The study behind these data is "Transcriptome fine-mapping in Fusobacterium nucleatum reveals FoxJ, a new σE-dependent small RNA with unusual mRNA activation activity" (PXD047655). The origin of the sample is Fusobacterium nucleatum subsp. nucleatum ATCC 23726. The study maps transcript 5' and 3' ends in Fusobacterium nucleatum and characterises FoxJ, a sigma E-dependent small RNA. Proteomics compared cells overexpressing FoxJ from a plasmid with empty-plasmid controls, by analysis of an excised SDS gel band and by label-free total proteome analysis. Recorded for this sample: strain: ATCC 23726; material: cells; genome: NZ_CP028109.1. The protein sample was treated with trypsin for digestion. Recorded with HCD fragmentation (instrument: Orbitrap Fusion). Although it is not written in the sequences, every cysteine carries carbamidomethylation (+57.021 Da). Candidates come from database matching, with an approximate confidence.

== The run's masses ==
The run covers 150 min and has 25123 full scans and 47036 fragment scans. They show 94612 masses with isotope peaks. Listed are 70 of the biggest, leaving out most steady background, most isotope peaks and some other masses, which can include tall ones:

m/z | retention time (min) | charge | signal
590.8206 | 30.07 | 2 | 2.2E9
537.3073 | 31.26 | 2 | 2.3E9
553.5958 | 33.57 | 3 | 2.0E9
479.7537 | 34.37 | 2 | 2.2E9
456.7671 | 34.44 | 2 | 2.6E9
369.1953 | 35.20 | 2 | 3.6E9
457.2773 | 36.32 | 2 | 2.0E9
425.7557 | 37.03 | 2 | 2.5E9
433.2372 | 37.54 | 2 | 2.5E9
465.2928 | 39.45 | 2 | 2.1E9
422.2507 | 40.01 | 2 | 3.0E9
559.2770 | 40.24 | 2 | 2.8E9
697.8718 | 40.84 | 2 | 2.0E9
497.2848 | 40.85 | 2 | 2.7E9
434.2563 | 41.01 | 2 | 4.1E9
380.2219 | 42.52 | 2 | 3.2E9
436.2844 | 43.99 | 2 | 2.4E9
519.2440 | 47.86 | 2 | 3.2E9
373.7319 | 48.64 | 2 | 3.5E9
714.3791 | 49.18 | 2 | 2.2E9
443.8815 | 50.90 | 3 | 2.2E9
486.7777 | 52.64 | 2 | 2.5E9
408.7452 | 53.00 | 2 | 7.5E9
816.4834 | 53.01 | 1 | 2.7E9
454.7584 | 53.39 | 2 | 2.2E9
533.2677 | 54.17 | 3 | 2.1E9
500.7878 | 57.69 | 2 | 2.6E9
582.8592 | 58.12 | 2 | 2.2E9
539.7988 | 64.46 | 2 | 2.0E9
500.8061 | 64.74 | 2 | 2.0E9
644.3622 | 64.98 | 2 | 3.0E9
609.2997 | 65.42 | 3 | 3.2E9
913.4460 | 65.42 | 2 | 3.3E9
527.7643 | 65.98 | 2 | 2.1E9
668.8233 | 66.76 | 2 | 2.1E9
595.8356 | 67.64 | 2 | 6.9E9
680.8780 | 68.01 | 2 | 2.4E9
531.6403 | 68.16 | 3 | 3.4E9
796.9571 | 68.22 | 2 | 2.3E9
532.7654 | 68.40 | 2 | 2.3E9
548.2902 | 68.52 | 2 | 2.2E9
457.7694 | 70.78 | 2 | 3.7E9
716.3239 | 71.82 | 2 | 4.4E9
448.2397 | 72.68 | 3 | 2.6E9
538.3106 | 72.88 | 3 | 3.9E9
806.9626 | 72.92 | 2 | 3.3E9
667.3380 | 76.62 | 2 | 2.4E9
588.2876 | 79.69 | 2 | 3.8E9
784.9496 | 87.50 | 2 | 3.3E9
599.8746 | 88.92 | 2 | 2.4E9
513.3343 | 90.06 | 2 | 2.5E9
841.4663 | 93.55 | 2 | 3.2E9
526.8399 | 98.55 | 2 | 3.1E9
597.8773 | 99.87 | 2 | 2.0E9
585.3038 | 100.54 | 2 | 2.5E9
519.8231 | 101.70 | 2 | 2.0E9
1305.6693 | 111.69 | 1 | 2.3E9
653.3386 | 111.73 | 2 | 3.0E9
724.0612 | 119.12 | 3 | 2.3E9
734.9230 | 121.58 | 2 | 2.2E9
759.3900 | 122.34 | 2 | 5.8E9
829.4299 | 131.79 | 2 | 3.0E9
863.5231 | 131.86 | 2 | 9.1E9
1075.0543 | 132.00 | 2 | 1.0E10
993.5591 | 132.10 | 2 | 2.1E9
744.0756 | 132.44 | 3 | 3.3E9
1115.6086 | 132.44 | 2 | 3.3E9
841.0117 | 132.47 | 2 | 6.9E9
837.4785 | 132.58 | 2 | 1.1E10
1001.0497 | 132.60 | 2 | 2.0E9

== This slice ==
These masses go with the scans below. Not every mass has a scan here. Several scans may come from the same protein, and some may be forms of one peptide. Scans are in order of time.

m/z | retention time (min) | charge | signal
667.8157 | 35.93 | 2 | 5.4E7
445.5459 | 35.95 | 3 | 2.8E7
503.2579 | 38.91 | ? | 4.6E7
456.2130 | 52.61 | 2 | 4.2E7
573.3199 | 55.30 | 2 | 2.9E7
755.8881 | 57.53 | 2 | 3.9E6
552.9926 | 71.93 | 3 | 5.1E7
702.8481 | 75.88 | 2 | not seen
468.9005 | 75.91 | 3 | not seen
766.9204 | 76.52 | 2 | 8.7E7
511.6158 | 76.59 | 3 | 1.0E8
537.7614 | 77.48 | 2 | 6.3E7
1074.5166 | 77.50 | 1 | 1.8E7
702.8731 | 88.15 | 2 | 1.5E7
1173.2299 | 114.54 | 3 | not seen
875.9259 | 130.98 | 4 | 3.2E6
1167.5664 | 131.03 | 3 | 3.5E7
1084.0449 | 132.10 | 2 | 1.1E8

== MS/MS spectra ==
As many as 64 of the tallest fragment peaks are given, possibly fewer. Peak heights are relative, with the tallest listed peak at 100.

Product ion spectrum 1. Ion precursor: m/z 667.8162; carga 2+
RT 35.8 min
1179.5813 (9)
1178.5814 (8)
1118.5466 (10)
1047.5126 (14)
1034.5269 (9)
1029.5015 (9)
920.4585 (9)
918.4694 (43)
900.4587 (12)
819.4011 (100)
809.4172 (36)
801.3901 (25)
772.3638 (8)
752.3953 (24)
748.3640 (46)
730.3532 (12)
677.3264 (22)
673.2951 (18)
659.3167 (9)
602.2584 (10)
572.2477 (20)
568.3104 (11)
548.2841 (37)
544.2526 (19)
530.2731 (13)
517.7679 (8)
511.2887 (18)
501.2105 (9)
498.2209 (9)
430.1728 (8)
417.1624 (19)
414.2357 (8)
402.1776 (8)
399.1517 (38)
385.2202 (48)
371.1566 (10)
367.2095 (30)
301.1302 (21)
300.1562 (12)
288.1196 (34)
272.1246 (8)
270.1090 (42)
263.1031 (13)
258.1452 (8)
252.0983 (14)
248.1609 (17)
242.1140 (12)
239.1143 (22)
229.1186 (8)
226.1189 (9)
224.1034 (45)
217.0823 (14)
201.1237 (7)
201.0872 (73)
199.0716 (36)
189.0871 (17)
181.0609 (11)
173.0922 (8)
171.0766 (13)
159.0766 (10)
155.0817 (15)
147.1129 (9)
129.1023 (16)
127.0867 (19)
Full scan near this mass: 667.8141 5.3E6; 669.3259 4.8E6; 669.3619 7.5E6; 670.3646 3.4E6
Plausible peptides:
1) ESAEVAAEYHTK | near certain
Source protein: Sialic acid-binding periplasmic protein SiaP (siaP, D5RBC6)
Fragment matches: 147.1129 y1, 248.1609 y2, 385.2202 y3, 548.2841 y4, 677.3264 y5, 748.3640 y6, 819.4011 y7, 918.4694 y8, 1047.5126 y9, 1118.5466 y10, 217.0823 b2, 288.1196 b3, 417.1624 b4, 129.1023 y1-H2O, 367.2095 y3-H2O, 530.2731 y4-H2O, 659.3167 y5-H2O, 730.3532 y6-H2O, 801.3901 y7-H2O, 900.4587 y8-H2O, 1029.5015 y9-H2O, 199.0716 b2-H2O, 270.1090 b3-H2O, 399.1517 b4-H2O, 498.2209 b5-H2O, 189.0871 a2, 159.0766 internal-SA, 173.0922 internal-AE-CO, 201.0872 internal-AE, 201.1237 internal-EV-CO, 229.1186 internal-EV, 239.1143 internal-HT, 272.1246 internal-AAE, 300.1562 internal-AEV, 301.1302 internal-YH, 402.1776 internal-YHT, 430.1728 internal-EYH, 501.2105 internal-AEYH

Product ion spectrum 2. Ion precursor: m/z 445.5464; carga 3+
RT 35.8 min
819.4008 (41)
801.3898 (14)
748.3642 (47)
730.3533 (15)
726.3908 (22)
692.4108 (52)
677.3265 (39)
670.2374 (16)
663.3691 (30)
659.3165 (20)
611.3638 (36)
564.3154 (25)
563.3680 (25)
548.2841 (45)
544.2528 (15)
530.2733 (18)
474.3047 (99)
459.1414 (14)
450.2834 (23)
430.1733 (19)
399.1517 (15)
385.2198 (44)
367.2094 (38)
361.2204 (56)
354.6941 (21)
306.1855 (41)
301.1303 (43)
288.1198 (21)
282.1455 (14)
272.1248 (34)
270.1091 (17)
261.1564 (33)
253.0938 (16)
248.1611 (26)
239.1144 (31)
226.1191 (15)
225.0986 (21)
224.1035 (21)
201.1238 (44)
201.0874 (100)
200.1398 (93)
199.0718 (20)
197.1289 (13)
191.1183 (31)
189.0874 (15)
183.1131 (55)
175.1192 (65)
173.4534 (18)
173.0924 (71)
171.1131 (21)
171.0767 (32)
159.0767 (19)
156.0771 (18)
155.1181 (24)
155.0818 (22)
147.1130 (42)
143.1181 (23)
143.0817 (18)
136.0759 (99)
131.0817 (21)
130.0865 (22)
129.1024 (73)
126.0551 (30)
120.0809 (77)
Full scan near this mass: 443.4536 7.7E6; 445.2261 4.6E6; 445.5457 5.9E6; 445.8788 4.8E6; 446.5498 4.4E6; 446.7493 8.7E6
Same neutral mass as scan 1, at another charge and at about the same time. Recurring here: scan 1's b3, y1, y2, y3, y4, y5, y6 and y7.
Plausible peptides:
1) ESAEVAAEYHTK | near certain
Source protein: Sialic acid-binding periplasmic protein SiaP (siaP, D5RBC6)
Fragment matches: 147.1130 y1, 248.1611 y2, 385.2198 y3, 548.2841 y4, 677.3265 y5, 748.3642 y6, 819.4008 y7, 288.1198 b3, 129.1024 y1-H2O, 130.0865 y1-NH3, 367.2094 y3-H2O, 530.2733 y4-H2O, 659.3165 y5-H2O, 730.3533 y6-H2O, 801.3898 y7-H2O, 199.0718 b2-H2O, 270.1091 b3-H2O, 399.1517 b4-H2O, 189.0874 a2, 272.1248 internal-AAE, 430.1733 internal-EYH, 136.0759 imm(Y)

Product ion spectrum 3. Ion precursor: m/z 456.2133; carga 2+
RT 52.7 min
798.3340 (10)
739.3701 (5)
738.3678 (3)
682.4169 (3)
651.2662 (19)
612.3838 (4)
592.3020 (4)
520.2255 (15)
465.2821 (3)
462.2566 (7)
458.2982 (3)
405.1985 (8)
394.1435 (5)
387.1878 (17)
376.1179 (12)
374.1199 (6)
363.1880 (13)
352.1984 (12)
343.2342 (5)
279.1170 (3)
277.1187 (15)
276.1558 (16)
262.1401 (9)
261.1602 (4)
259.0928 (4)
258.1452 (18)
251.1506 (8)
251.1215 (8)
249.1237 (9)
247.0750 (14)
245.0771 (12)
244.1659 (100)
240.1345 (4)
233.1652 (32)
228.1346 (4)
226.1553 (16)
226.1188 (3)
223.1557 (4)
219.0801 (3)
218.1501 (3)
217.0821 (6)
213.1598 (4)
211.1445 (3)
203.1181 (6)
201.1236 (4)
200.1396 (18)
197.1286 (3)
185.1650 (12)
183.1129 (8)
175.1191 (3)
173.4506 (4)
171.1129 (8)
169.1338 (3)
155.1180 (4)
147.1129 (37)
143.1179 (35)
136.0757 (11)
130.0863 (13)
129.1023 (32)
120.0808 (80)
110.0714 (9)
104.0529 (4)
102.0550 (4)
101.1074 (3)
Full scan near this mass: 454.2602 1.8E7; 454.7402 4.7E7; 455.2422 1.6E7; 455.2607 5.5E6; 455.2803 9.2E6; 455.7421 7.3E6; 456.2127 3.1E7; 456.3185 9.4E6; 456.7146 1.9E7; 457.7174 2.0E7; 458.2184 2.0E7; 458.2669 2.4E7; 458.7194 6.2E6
Plausible peptides:
1) LFMDEEK | near certain
Source protein: Sialic acid-binding periplasmic protein SiaP (siaP, D5RBC6)
Fragment matches: 147.1129 y1, 276.1558 y2, 405.1985 y3, 520.2255 y4, 651.2662 y5, 798.3340 y6, 261.1602 b2, 129.1023 y1-H2O, 130.0863 y1-NH3, 258.1452 y2-H2O, 387.1878 y3-H2O, 233.1652 a2, 374.1199 internal-DEE, 376.1179 internal-MDE, 394.1435 internal-FMD, 101.1074 imm(K), 102.0550 imm(E), 104.0529 imm(M), 120.0808 imm(F)

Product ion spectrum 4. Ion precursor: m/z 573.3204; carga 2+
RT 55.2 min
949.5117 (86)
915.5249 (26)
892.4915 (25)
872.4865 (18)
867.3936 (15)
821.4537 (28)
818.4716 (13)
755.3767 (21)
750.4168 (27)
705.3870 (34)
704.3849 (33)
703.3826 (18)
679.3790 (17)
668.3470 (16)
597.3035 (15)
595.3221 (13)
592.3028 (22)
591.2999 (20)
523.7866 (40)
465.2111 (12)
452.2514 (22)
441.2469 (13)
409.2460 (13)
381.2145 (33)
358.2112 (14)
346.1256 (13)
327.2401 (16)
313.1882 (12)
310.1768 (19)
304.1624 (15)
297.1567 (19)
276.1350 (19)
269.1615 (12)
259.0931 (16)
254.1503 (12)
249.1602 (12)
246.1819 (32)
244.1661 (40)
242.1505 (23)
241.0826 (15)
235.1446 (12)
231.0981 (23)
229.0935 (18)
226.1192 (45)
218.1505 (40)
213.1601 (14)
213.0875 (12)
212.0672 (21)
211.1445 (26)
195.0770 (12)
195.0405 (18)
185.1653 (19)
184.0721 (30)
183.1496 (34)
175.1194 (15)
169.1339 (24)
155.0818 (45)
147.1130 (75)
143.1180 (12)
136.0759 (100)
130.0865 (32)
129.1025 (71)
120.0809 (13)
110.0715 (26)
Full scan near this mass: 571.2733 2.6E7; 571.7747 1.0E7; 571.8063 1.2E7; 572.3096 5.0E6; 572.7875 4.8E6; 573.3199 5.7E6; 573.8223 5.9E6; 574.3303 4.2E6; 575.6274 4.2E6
Plausible peptides:
1) VPGAAANLAYAK | near certain
Source protein: Sialic acid-binding periplasmic protein SiaP (siaP, D5RBC6)
Fragment matches: 147.1130 y1, 218.1505 y2, 381.2145 y3, 452.2514 y4, 679.3790 y6, 750.4168 y7, 821.4537 y8, 892.4915 y9, 949.5117 y10, 523.7866 y11++, 254.1503 b3, 129.1025 y1-H2O, 130.0865 y1-NH3, 169.1339 a2, 226.1192 internal-PGA, 297.1567 internal-PGAA, 136.0759 imm(Y)

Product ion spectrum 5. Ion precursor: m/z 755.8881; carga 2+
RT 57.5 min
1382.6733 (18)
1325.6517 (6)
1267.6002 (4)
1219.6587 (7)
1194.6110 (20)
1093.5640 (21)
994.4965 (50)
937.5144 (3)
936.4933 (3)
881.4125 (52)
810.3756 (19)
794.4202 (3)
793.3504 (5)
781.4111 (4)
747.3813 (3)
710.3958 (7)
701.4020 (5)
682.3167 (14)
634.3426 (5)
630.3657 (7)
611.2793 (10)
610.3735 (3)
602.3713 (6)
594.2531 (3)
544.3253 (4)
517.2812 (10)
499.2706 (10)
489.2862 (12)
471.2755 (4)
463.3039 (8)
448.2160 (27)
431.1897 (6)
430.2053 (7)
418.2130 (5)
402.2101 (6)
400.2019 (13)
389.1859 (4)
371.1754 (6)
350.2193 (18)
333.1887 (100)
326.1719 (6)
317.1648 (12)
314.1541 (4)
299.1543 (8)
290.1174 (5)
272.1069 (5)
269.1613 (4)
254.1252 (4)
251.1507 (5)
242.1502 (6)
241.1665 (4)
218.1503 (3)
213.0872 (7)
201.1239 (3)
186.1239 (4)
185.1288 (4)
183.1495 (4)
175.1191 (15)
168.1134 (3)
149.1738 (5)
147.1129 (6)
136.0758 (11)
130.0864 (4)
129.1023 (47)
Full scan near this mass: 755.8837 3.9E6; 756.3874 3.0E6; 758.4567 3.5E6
Plausible peptides:
1) KGMTVLAQAYN(deam)GTR | near certain
Source protein: Sialic acid-binding periplasmic protein SiaP (siaP, D5RBC6)
Fragment matches: 175.1191 y1, 333.1887 y3, 448.2160 y4, 611.2793 y5, 682.3167 y6, 810.3756 y7, 881.4125 y8, 994.4965 y9, 1093.5640 y10, 1194.6110 y11, 1325.6517 y12, 1382.6733 y13, 186.1239 b2, 317.1648 b3, 418.2130 b4, 517.2812 b5, 630.3657 b6, 701.4020 b7, 430.2053 y4-H2O, 431.1897 y4-NH3, 594.2531 y5-NH3, 793.3504 y7-NH3, 168.1134 b2-H2O, 299.1543 b3-H2O, 400.2019 b4-H2O, 499.2706 b5-H2O, 489.2862 a5, 602.3713 a6, 747.3813 p-NH3++, 185.1288 internal-LA, 201.1239 internal-TV, 272.1069 internal-GMT-H2O, 290.1174 internal-GMT, 389.1859 internal-GMTV, 136.0758 imm(Y)

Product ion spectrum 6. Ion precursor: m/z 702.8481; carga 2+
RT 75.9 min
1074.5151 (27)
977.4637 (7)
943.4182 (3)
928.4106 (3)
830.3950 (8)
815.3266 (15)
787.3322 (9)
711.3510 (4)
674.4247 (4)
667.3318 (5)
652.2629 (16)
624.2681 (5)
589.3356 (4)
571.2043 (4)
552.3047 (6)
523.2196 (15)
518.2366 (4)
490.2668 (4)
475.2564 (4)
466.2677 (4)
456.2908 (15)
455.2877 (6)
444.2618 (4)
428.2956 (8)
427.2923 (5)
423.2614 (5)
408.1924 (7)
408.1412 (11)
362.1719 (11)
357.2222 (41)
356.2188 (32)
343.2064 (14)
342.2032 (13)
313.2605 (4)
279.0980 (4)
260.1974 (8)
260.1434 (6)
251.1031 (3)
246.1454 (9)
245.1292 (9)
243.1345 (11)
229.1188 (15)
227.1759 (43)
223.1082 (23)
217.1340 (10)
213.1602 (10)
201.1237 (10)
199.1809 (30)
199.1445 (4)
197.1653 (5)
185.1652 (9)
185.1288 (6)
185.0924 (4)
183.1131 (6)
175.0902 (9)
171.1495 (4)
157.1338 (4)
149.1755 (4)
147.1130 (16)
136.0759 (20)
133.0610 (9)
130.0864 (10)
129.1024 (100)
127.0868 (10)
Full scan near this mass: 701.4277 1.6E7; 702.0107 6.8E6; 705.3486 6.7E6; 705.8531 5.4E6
Plausible peptides:
1) AMKPFYDEYIK | near certain
Source protein: Sialic acid-binding periplasmic protein SiaP (siaP, D5RBC6)
Fragment matches: 147.1130 y1, 260.1974 y2, 423.2614 y3, 552.3047 y4, 667.3318 y5, 830.3950 y6, 977.4637 y7, 1074.5151 y8, 129.1024 y1-H2O, 130.0864 y1-NH3, 175.0902 a2, 136.0759 imm(Y)

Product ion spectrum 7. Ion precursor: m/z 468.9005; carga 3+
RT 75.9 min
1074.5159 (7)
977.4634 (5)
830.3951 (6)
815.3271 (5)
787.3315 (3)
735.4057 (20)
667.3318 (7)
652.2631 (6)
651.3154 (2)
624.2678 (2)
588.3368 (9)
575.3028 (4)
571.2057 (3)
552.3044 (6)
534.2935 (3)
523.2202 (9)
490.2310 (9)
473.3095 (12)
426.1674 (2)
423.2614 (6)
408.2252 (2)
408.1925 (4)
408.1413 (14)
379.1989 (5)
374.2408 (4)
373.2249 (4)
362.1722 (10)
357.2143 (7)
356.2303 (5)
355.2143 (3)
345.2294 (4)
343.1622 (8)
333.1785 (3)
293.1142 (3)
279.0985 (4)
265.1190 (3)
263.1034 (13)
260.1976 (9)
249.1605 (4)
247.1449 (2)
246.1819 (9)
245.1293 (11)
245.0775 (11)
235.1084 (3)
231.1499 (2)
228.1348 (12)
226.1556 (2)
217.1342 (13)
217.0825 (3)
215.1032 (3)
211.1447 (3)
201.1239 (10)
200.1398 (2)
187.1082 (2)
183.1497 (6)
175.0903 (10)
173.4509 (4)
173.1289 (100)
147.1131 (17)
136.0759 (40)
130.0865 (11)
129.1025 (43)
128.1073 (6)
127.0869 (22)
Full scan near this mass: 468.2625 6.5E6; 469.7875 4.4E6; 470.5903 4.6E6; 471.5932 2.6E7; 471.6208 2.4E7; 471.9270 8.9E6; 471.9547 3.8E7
The same neutral mass as scan 6, at another charge and at about the same time. The peaks in common include that scan's y1, y2, y3, y4, y5, y6, y7 and y8.
Plausible peptides:
1) AMKPFYDEYIK | near certain
Source protein: Sialic acid-binding periplasmic protein SiaP (siaP, D5RBC6)
Fragment matches: 147.1131 y1, 260.1976 y2, 423.2614 y3, 552.3044 y4, 667.3318 y5, 830.3951 y6, 977.4634 y7, 1074.5159 y8, 575.3028 b5, 129.1025 y1-H2O, 130.0865 y1-NH3, 534.2935 y4-H2O, 175.0903 a2, 373.2249 internal-KPF, 408.1413 internal-YDE, 408.1925 internal-PFY, 426.1674 internal-FYD, 523.2202 internal-PFYD, 571.2057 internal-YDEY, 652.2631 internal-PFYDE, 815.3271 internal-PFYDEY, 136.0759 imm(Y)

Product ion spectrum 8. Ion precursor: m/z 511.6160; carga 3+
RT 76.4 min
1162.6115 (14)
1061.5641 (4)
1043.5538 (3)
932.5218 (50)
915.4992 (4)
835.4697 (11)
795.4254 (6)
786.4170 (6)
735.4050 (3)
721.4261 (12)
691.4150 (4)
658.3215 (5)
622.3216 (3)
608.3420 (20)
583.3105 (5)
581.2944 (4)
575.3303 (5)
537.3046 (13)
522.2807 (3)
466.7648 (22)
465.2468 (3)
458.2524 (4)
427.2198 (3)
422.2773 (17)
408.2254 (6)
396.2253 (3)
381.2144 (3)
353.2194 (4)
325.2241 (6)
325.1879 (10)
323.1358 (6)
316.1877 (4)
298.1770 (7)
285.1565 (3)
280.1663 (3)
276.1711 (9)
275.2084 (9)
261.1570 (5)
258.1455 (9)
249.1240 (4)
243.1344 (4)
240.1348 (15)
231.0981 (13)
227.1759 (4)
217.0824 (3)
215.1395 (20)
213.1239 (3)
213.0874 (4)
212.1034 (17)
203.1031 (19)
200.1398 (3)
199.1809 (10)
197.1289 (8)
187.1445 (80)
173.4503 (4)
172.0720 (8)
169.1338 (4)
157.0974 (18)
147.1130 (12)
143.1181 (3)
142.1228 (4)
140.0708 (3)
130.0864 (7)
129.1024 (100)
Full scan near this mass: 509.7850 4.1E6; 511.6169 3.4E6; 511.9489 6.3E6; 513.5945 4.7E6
Plausible peptides:
1) GVTITEPNLADFKK | near certain
Source protein: Sialic acid-binding periplasmic protein SiaP (siaP, D5RBC6)
Fragment matches: 147.1130 y1, 275.2084 y2, 422.2773 y3, 537.3046 y4, 608.3420 y5, 721.4261 y6, 835.4697 y7, 932.5218 y8, 466.7648 y8++, 1061.5641 y9, 1162.6115 y10, 157.0974 b2, 258.1455 b3, 130.0864 y1-NH3, 915.4992 y8-NH3, 458.2524 y8-NH3++, 1043.5538 y9-H2O, 522.2807 y9-H2O++, 240.1348 b3-H2O, 353.2194 b4-H2O, 583.3105 b6-H2O, 129.1024 a2, 187.1445 internal-TI-CO, 197.1289 internal-TI-H2O, 203.1031 internal-TE-CO, 212.1034 internal-PN, 213.0874 internal-TE-H2O, 215.1395 internal-TI, 231.0981 internal-TE, 276.1711 internal-FK, 298.1770 internal-TIT-H2O, 316.1877 internal-TIT, 325.1879 internal-PNL, 396.2253 internal-PNLA, 658.3215 internal-PNLADF
Likely also present: GNILVDFNK [z=2] - 172.0720 b2, 261.1570 y2, 285.1565 b3, 408.2254 y3, 622.3216 y5, 735.4050 y6

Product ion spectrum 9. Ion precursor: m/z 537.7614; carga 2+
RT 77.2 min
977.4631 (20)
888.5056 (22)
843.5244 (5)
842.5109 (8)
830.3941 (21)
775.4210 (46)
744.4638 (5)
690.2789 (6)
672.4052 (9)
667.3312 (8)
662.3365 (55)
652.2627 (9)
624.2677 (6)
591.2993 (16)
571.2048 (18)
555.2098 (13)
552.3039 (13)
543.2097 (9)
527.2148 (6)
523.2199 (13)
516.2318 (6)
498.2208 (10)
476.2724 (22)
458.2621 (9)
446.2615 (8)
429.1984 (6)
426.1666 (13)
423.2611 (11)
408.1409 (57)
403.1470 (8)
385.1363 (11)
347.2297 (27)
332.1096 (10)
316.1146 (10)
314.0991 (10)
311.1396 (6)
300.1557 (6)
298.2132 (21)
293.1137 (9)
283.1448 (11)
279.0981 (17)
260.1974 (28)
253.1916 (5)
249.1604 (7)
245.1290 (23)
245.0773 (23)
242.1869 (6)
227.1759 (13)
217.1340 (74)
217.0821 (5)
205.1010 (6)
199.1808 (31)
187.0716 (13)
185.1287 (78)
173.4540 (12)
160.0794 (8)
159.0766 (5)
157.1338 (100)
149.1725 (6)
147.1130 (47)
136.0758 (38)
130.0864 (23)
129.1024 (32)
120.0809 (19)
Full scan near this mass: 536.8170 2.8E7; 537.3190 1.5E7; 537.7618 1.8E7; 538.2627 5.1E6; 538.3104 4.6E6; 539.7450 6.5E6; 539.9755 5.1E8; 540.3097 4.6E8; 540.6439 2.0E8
Against scan 7, this peptide measures about 330.17 Da lighter. The peaks in common include scan 7's y1, y2, y3, y4, y5, y6 and y7. Moved by the same mass: that scan's b5 to 245.1290 (b2 here).
Plausible peptides:
1) PFYDEYIK | near certain
Source protein: Sialic acid-binding periplasmic protein SiaP (siaP, D5RBC6)
Fragment matches: 147.1130 y1, 260.1974 y2, 423.2611 y3, 552.3039 y4, 667.3312 y5, 830.3941 y6, 977.4631 y7, 245.1290 b2, 523.2199 b4, 652.2627 b5, 129.1024 y1-H2O, 130.0864 y1-NH3, 242.1869 y2-H2O, 217.1340 a2, 624.2677 a5, 408.1409 internal-YDE, 426.1666 internal-FYD, 555.2098 internal-FYDE, 571.2048 internal-YDEY, 120.0809 imm(F), 136.0758 imm(Y)

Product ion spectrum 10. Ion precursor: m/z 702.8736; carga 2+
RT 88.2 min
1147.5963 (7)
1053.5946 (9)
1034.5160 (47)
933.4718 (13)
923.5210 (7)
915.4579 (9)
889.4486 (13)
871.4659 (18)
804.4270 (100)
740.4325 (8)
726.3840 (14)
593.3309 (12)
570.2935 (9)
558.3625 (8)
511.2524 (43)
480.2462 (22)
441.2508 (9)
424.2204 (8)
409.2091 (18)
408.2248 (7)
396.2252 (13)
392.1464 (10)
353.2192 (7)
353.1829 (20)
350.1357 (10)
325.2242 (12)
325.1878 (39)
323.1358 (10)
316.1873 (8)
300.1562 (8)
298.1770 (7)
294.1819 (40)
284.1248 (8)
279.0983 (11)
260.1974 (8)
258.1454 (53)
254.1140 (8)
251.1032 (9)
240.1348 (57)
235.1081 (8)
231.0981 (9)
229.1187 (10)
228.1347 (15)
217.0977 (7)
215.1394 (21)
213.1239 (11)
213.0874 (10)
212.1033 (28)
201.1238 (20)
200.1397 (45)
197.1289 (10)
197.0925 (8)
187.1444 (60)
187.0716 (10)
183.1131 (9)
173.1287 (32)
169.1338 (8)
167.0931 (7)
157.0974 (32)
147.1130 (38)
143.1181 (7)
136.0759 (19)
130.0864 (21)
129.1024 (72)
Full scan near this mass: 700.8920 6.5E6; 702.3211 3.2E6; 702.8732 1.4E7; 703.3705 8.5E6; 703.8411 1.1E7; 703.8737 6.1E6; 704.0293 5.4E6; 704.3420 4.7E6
Against scan 8, the neutral mass is about 128.09 Da lighter. Shared peaks include that scan's b2, b3 and y1. Shifted by that mass: that scan's y3 to 294.1819 (y2 here), y4 to 409.2091 (y3 here), y5 to 480.2462 (y4 here), y6 to 593.3309 (y5 here), y8 to 804.4270 (y7 here).
Plausible peptides:
1) GVTITEPNLADFK | near certain
Source protein: Sialic acid-binding periplasmic protein SiaP (siaP, D5RBC6)
Fragment matches: 147.1130 y1, 294.1819 y2, 409.2091 y3, 480.2462 y4, 593.3309 y5, 804.4270 y7, 933.4718 y8, 1034.5160 y9, 1147.5963 y10, 157.0974 b2, 258.1454 b3, 130.0864 y1-NH3, 915.4579 y8-H2O, 240.1348 b3-H2O, 353.2192 b4-H2O, 129.1024 a2, 173.1287 internal-VT-CO, 183.1131 internal-VT-H2O, 187.0716 internal-AD, 187.1444 internal-TI-CO, 197.1289 internal-TI-H2O, 200.1397 internal-NL-CO, 201.1238 internal-VT, 212.1033 internal-PN, 213.0874 internal-TE-H2O, 215.1394 internal-TI, 228.1347 internal-NL, 231.0981 internal-TE, 298.1770 internal-TIT-H2O, 300.1562 internal-LAD, 316.1873 internal-TIT, 325.1878 internal-PNL, 396.2252 internal-PNLA, 511.2524 internal-PNLAD
Likely also present: FNQQYGVEFFK [z=2] - 441.2508 y3, 570.2935 y4, 726.3840 y6, 889.4486 y7

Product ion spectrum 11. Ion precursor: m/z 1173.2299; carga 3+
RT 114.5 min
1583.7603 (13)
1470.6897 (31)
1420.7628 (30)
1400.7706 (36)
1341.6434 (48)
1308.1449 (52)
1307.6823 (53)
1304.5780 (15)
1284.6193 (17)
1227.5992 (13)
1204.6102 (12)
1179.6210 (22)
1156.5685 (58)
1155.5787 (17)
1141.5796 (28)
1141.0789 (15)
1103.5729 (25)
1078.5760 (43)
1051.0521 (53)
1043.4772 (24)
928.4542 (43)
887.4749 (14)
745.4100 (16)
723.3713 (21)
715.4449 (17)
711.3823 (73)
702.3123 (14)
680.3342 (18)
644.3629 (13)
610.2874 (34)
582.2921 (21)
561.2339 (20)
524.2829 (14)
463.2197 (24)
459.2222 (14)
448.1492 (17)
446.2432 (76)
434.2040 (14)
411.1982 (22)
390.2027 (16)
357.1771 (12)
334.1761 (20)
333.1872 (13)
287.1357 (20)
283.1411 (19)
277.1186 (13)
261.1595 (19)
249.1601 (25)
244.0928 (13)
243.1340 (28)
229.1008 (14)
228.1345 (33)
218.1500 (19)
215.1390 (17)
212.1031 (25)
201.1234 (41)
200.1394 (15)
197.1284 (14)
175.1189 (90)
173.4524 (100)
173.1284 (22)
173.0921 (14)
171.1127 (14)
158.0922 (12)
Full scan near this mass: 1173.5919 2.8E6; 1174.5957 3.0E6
Plausible peptides:
1) LYPNAQLGKDDLAM(ox)MQQLEGGALDFTFAETGR isolated at M+1 | long shot
2) LYPNAQLGKDDLAMM(ox)QQLEGGALDFTFAETGR isolated at M+1 | long shot
3) LYPN(deam)AQLGKDDLAM(ox)MQQLEGGALDFTFAETGR | long shot
Source protein: Sialic acid-binding periplasmic protein SiaP (siaP, D5RBC6), if the peptide is right
Fragment matches, assuming the first: 175.1189 y1, 333.1872 y3, 680.3342 y6, 928.4542 y8, 1043.4772 y9, 1156.5685 y10, 1227.5992 y11, 1284.6193 y12, 1341.6434 y13, 1470.6897 y14, 1583.7603 y15, 158.0922 y1-NH3, 249.1601 a2, 244.0928 internal-EGG, 283.1411 internal-PNA, 357.1771 internal-LEGG, 411.1982 internal-PNAQ, 524.2829 internal-PNAQL

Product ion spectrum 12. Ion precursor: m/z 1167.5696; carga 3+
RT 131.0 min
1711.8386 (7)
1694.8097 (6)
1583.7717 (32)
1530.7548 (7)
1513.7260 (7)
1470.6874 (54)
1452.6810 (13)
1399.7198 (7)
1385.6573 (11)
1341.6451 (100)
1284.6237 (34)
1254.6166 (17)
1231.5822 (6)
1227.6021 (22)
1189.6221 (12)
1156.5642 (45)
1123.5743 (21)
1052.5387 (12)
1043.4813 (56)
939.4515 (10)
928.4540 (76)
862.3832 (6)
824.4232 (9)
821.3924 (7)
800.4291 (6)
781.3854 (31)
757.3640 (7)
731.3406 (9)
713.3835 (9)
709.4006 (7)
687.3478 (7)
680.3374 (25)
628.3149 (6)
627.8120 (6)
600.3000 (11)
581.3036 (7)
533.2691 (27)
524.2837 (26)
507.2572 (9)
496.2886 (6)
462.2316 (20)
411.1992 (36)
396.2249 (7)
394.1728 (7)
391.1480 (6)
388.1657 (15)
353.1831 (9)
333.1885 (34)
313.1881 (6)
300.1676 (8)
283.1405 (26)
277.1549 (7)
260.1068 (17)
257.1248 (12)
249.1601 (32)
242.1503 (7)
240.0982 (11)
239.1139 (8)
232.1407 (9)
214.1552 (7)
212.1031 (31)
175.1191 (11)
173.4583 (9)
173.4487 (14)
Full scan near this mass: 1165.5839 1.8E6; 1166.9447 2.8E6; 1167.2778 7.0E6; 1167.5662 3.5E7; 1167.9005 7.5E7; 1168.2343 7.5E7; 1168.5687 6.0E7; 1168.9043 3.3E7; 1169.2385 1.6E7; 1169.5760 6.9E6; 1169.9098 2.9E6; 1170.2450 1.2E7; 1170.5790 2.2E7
Plausible peptides:
1) LYPNAQLGKDDLAMMQQLEGGALDFTFAETGR | near certain
Source protein: Sialic acid-binding periplasmic protein SiaP (siaP, D5RBC6)
Fragment matches: 175.1191 y1, 232.1407 y2, 333.1885 y3, 462.2316 y4, 533.2691 y5, 680.3374 y6, 781.3854 y7, 928.4540 y8, 1043.4813 y9, 1156.5642 y10, 1227.6021 y11, 1284.6237 y12, 1341.6451 y13, 1470.6874 y14, 1583.7717 y15, 1711.8386 y16, 277.1549 b2, 687.3478 b6, 800.4291 b7, 1399.7198 b13, 1530.7548 b14, 1452.6810 y14-H2O, 1694.8097 y16-NH3, 1513.7260 b14-NH3, 249.1601 a2, 212.1031 internal-PN, 214.1552 internal-QL-CO, 242.1503 internal-QL, 257.1248 internal-QQ, 260.1068 internal-MQ, 283.1405 internal-PNA, 313.1881 internal-AQL, 388.1657 internal-MQQ, 391.1480 internal-MMQ, 411.1992 internal-PNAQ, 524.2837 internal-PNAQL, 581.3036 internal-PNAQLG

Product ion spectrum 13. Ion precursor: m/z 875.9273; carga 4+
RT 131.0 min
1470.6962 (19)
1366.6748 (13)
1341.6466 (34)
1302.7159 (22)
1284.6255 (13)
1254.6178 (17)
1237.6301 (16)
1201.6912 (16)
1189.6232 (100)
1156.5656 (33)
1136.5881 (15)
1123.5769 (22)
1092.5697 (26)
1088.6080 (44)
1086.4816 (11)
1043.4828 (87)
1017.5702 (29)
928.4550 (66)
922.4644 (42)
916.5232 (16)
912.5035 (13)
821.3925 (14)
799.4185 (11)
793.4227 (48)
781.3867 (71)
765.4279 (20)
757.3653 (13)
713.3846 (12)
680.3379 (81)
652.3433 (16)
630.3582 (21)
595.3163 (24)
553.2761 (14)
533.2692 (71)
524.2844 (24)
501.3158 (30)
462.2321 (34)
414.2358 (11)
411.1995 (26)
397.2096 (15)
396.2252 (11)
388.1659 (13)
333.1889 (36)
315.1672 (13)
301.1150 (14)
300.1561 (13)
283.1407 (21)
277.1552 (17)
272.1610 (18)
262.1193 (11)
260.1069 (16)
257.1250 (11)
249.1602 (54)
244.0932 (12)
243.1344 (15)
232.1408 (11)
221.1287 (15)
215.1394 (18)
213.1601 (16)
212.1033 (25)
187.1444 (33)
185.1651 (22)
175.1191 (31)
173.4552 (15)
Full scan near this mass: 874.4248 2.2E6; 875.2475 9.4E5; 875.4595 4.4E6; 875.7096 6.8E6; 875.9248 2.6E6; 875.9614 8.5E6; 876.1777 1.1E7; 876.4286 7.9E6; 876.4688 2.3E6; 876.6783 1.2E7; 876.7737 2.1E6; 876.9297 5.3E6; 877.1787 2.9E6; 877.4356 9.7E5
Same neutral mass as scan 12, in a different charge state and at about the same time. Shared peaks include that scan's y6, y7, y8, y9, y10, y12, y13 and y14.
Plausible peptides:
1) LYPNAQLGKDDLAMMQQLEGGALDFTFAETGR | very likely
Source protein: Sialic acid-binding periplasmic protein SiaP (siaP, D5RBC6)
Fragment matches: 175.1191 y1, 232.1408 y2, 333.1889 y3, 462.2321 y4, 533.2692 y5, 680.3379 y6, 781.3867 y7, 928.4550 y8, 1043.4828 y9, 1156.5656 y10, 1284.6255 y12, 1341.6466 y13, 1470.6962 y14, 277.1552 b2, 249.1602 a2, 212.1033 internal-PN, 215.1394 internal-LE-CO, 243.1344 internal-LE, 244.0932 internal-EGG, 257.1250 internal-QQ, 260.1069 internal-MQ, 283.1407 internal-PNA, 300.1561 internal-DLA, 388.1659 internal-MQQ, 411.1995 internal-PNAQ, 414.2358 internal-LGKD, 524.2844 internal-PNAQL
Likely also present: FGGADTLATSNTIAAAIR [z=2] - 262.1193 b3, 501.3158 y5, 916.5232 y9, 1017.5702 y10, 1088.6080 y11, 1201.6912 y12

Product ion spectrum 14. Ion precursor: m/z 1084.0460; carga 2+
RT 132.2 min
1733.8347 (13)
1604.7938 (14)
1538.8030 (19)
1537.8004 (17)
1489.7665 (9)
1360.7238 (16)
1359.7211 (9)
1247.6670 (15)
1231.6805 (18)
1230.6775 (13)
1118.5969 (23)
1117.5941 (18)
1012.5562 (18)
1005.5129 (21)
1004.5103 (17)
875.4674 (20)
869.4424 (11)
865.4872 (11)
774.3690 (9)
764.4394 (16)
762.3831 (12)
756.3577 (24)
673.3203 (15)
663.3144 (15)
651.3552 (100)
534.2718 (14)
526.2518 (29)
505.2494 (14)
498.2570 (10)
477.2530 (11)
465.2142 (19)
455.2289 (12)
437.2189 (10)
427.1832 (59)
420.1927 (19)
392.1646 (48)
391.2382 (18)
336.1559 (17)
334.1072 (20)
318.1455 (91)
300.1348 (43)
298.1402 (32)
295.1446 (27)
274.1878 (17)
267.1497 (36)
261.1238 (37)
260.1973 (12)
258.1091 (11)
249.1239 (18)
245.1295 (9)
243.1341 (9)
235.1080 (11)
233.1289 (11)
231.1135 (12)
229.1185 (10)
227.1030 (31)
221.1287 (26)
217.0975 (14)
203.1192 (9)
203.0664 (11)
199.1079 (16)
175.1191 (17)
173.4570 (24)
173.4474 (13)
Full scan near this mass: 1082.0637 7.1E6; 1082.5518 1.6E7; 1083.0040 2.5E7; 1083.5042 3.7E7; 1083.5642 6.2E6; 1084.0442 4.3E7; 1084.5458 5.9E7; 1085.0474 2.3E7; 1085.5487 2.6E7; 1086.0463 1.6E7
Plausible peptides:
1) FSTFFPEAEVFTLPYMIK | near certain
Source protein: Sialic acid-binding periplasmic protein SiaP (siaP, D5RBC6)
Fragment matches: 260.1973 y2, 391.2382 y3, 651.3552 y5, 764.4394 y6, 865.4872 y7, 1012.5562 y8, 1537.8004 y13, 235.1080 b2, 336.1559 b3, 217.0975 b2-H2O, 318.1455 b3-H2O, 465.2142 b4-H2O, 298.1402 internal-PEA, 392.1646 internal-PYM, 427.1832 internal-PEAE, 505.2494 internal-LPYM, 526.2518 internal-PEAEV, 673.3203 internal-PEAEVF, 1538.8030 y13 isotope

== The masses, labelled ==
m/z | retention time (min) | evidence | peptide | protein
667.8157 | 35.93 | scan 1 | ESAEVAAEYHTK | siaP
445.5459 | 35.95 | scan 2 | ESAEVAAEYHTK | siaP
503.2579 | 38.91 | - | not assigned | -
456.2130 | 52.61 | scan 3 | LFMDEEK | siaP
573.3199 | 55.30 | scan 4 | VPGAAANLAYAK | siaP
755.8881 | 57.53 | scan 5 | KGMTVLAQAYN(deam)GTR | siaP
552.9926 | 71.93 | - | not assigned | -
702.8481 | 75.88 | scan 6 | AMKPFYDEYIK | siaP
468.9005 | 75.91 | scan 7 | AMKPFYDEYIK | siaP
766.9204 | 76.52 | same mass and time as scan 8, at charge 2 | GVTITEPNLADFKK | siaP
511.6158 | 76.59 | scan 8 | GVTITEPNLADFKK | siaP
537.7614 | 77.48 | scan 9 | PFYDEYIK | siaP
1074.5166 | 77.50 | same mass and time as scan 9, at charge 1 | PFYDEYIK | siaP
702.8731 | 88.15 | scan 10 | GVTITEPNLADFK | siaP
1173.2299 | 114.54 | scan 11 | LYPNAQLGKDDLAM(ox)MQQLEGGALDFTFAETGR isolated at M+1 (only a guess) | siaP, if the peptide is right
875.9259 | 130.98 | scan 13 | LYPNAQLGKDDLAMMQQLEGGALDFTFAETGR | siaP
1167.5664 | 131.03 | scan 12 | LYPNAQLGKDDLAMMQQLEGGALDFTFAETGR | siaP
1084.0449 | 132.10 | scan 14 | FSTFFPEAEVFTLPYMIK | siaP

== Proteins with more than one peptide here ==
- Scans 1, 2, 3, 4, 5, 6, 7, 8, 9, 10, 12, 13 and 14: 10 peptides of Sialic acid-binding periplasmic protein SiaP (siaP, D5RBC6). These scans cover residues 62-111, 136-149, 170-181, 258-276 and 286-310 of its 327 residues. Scan 11 may belong here too.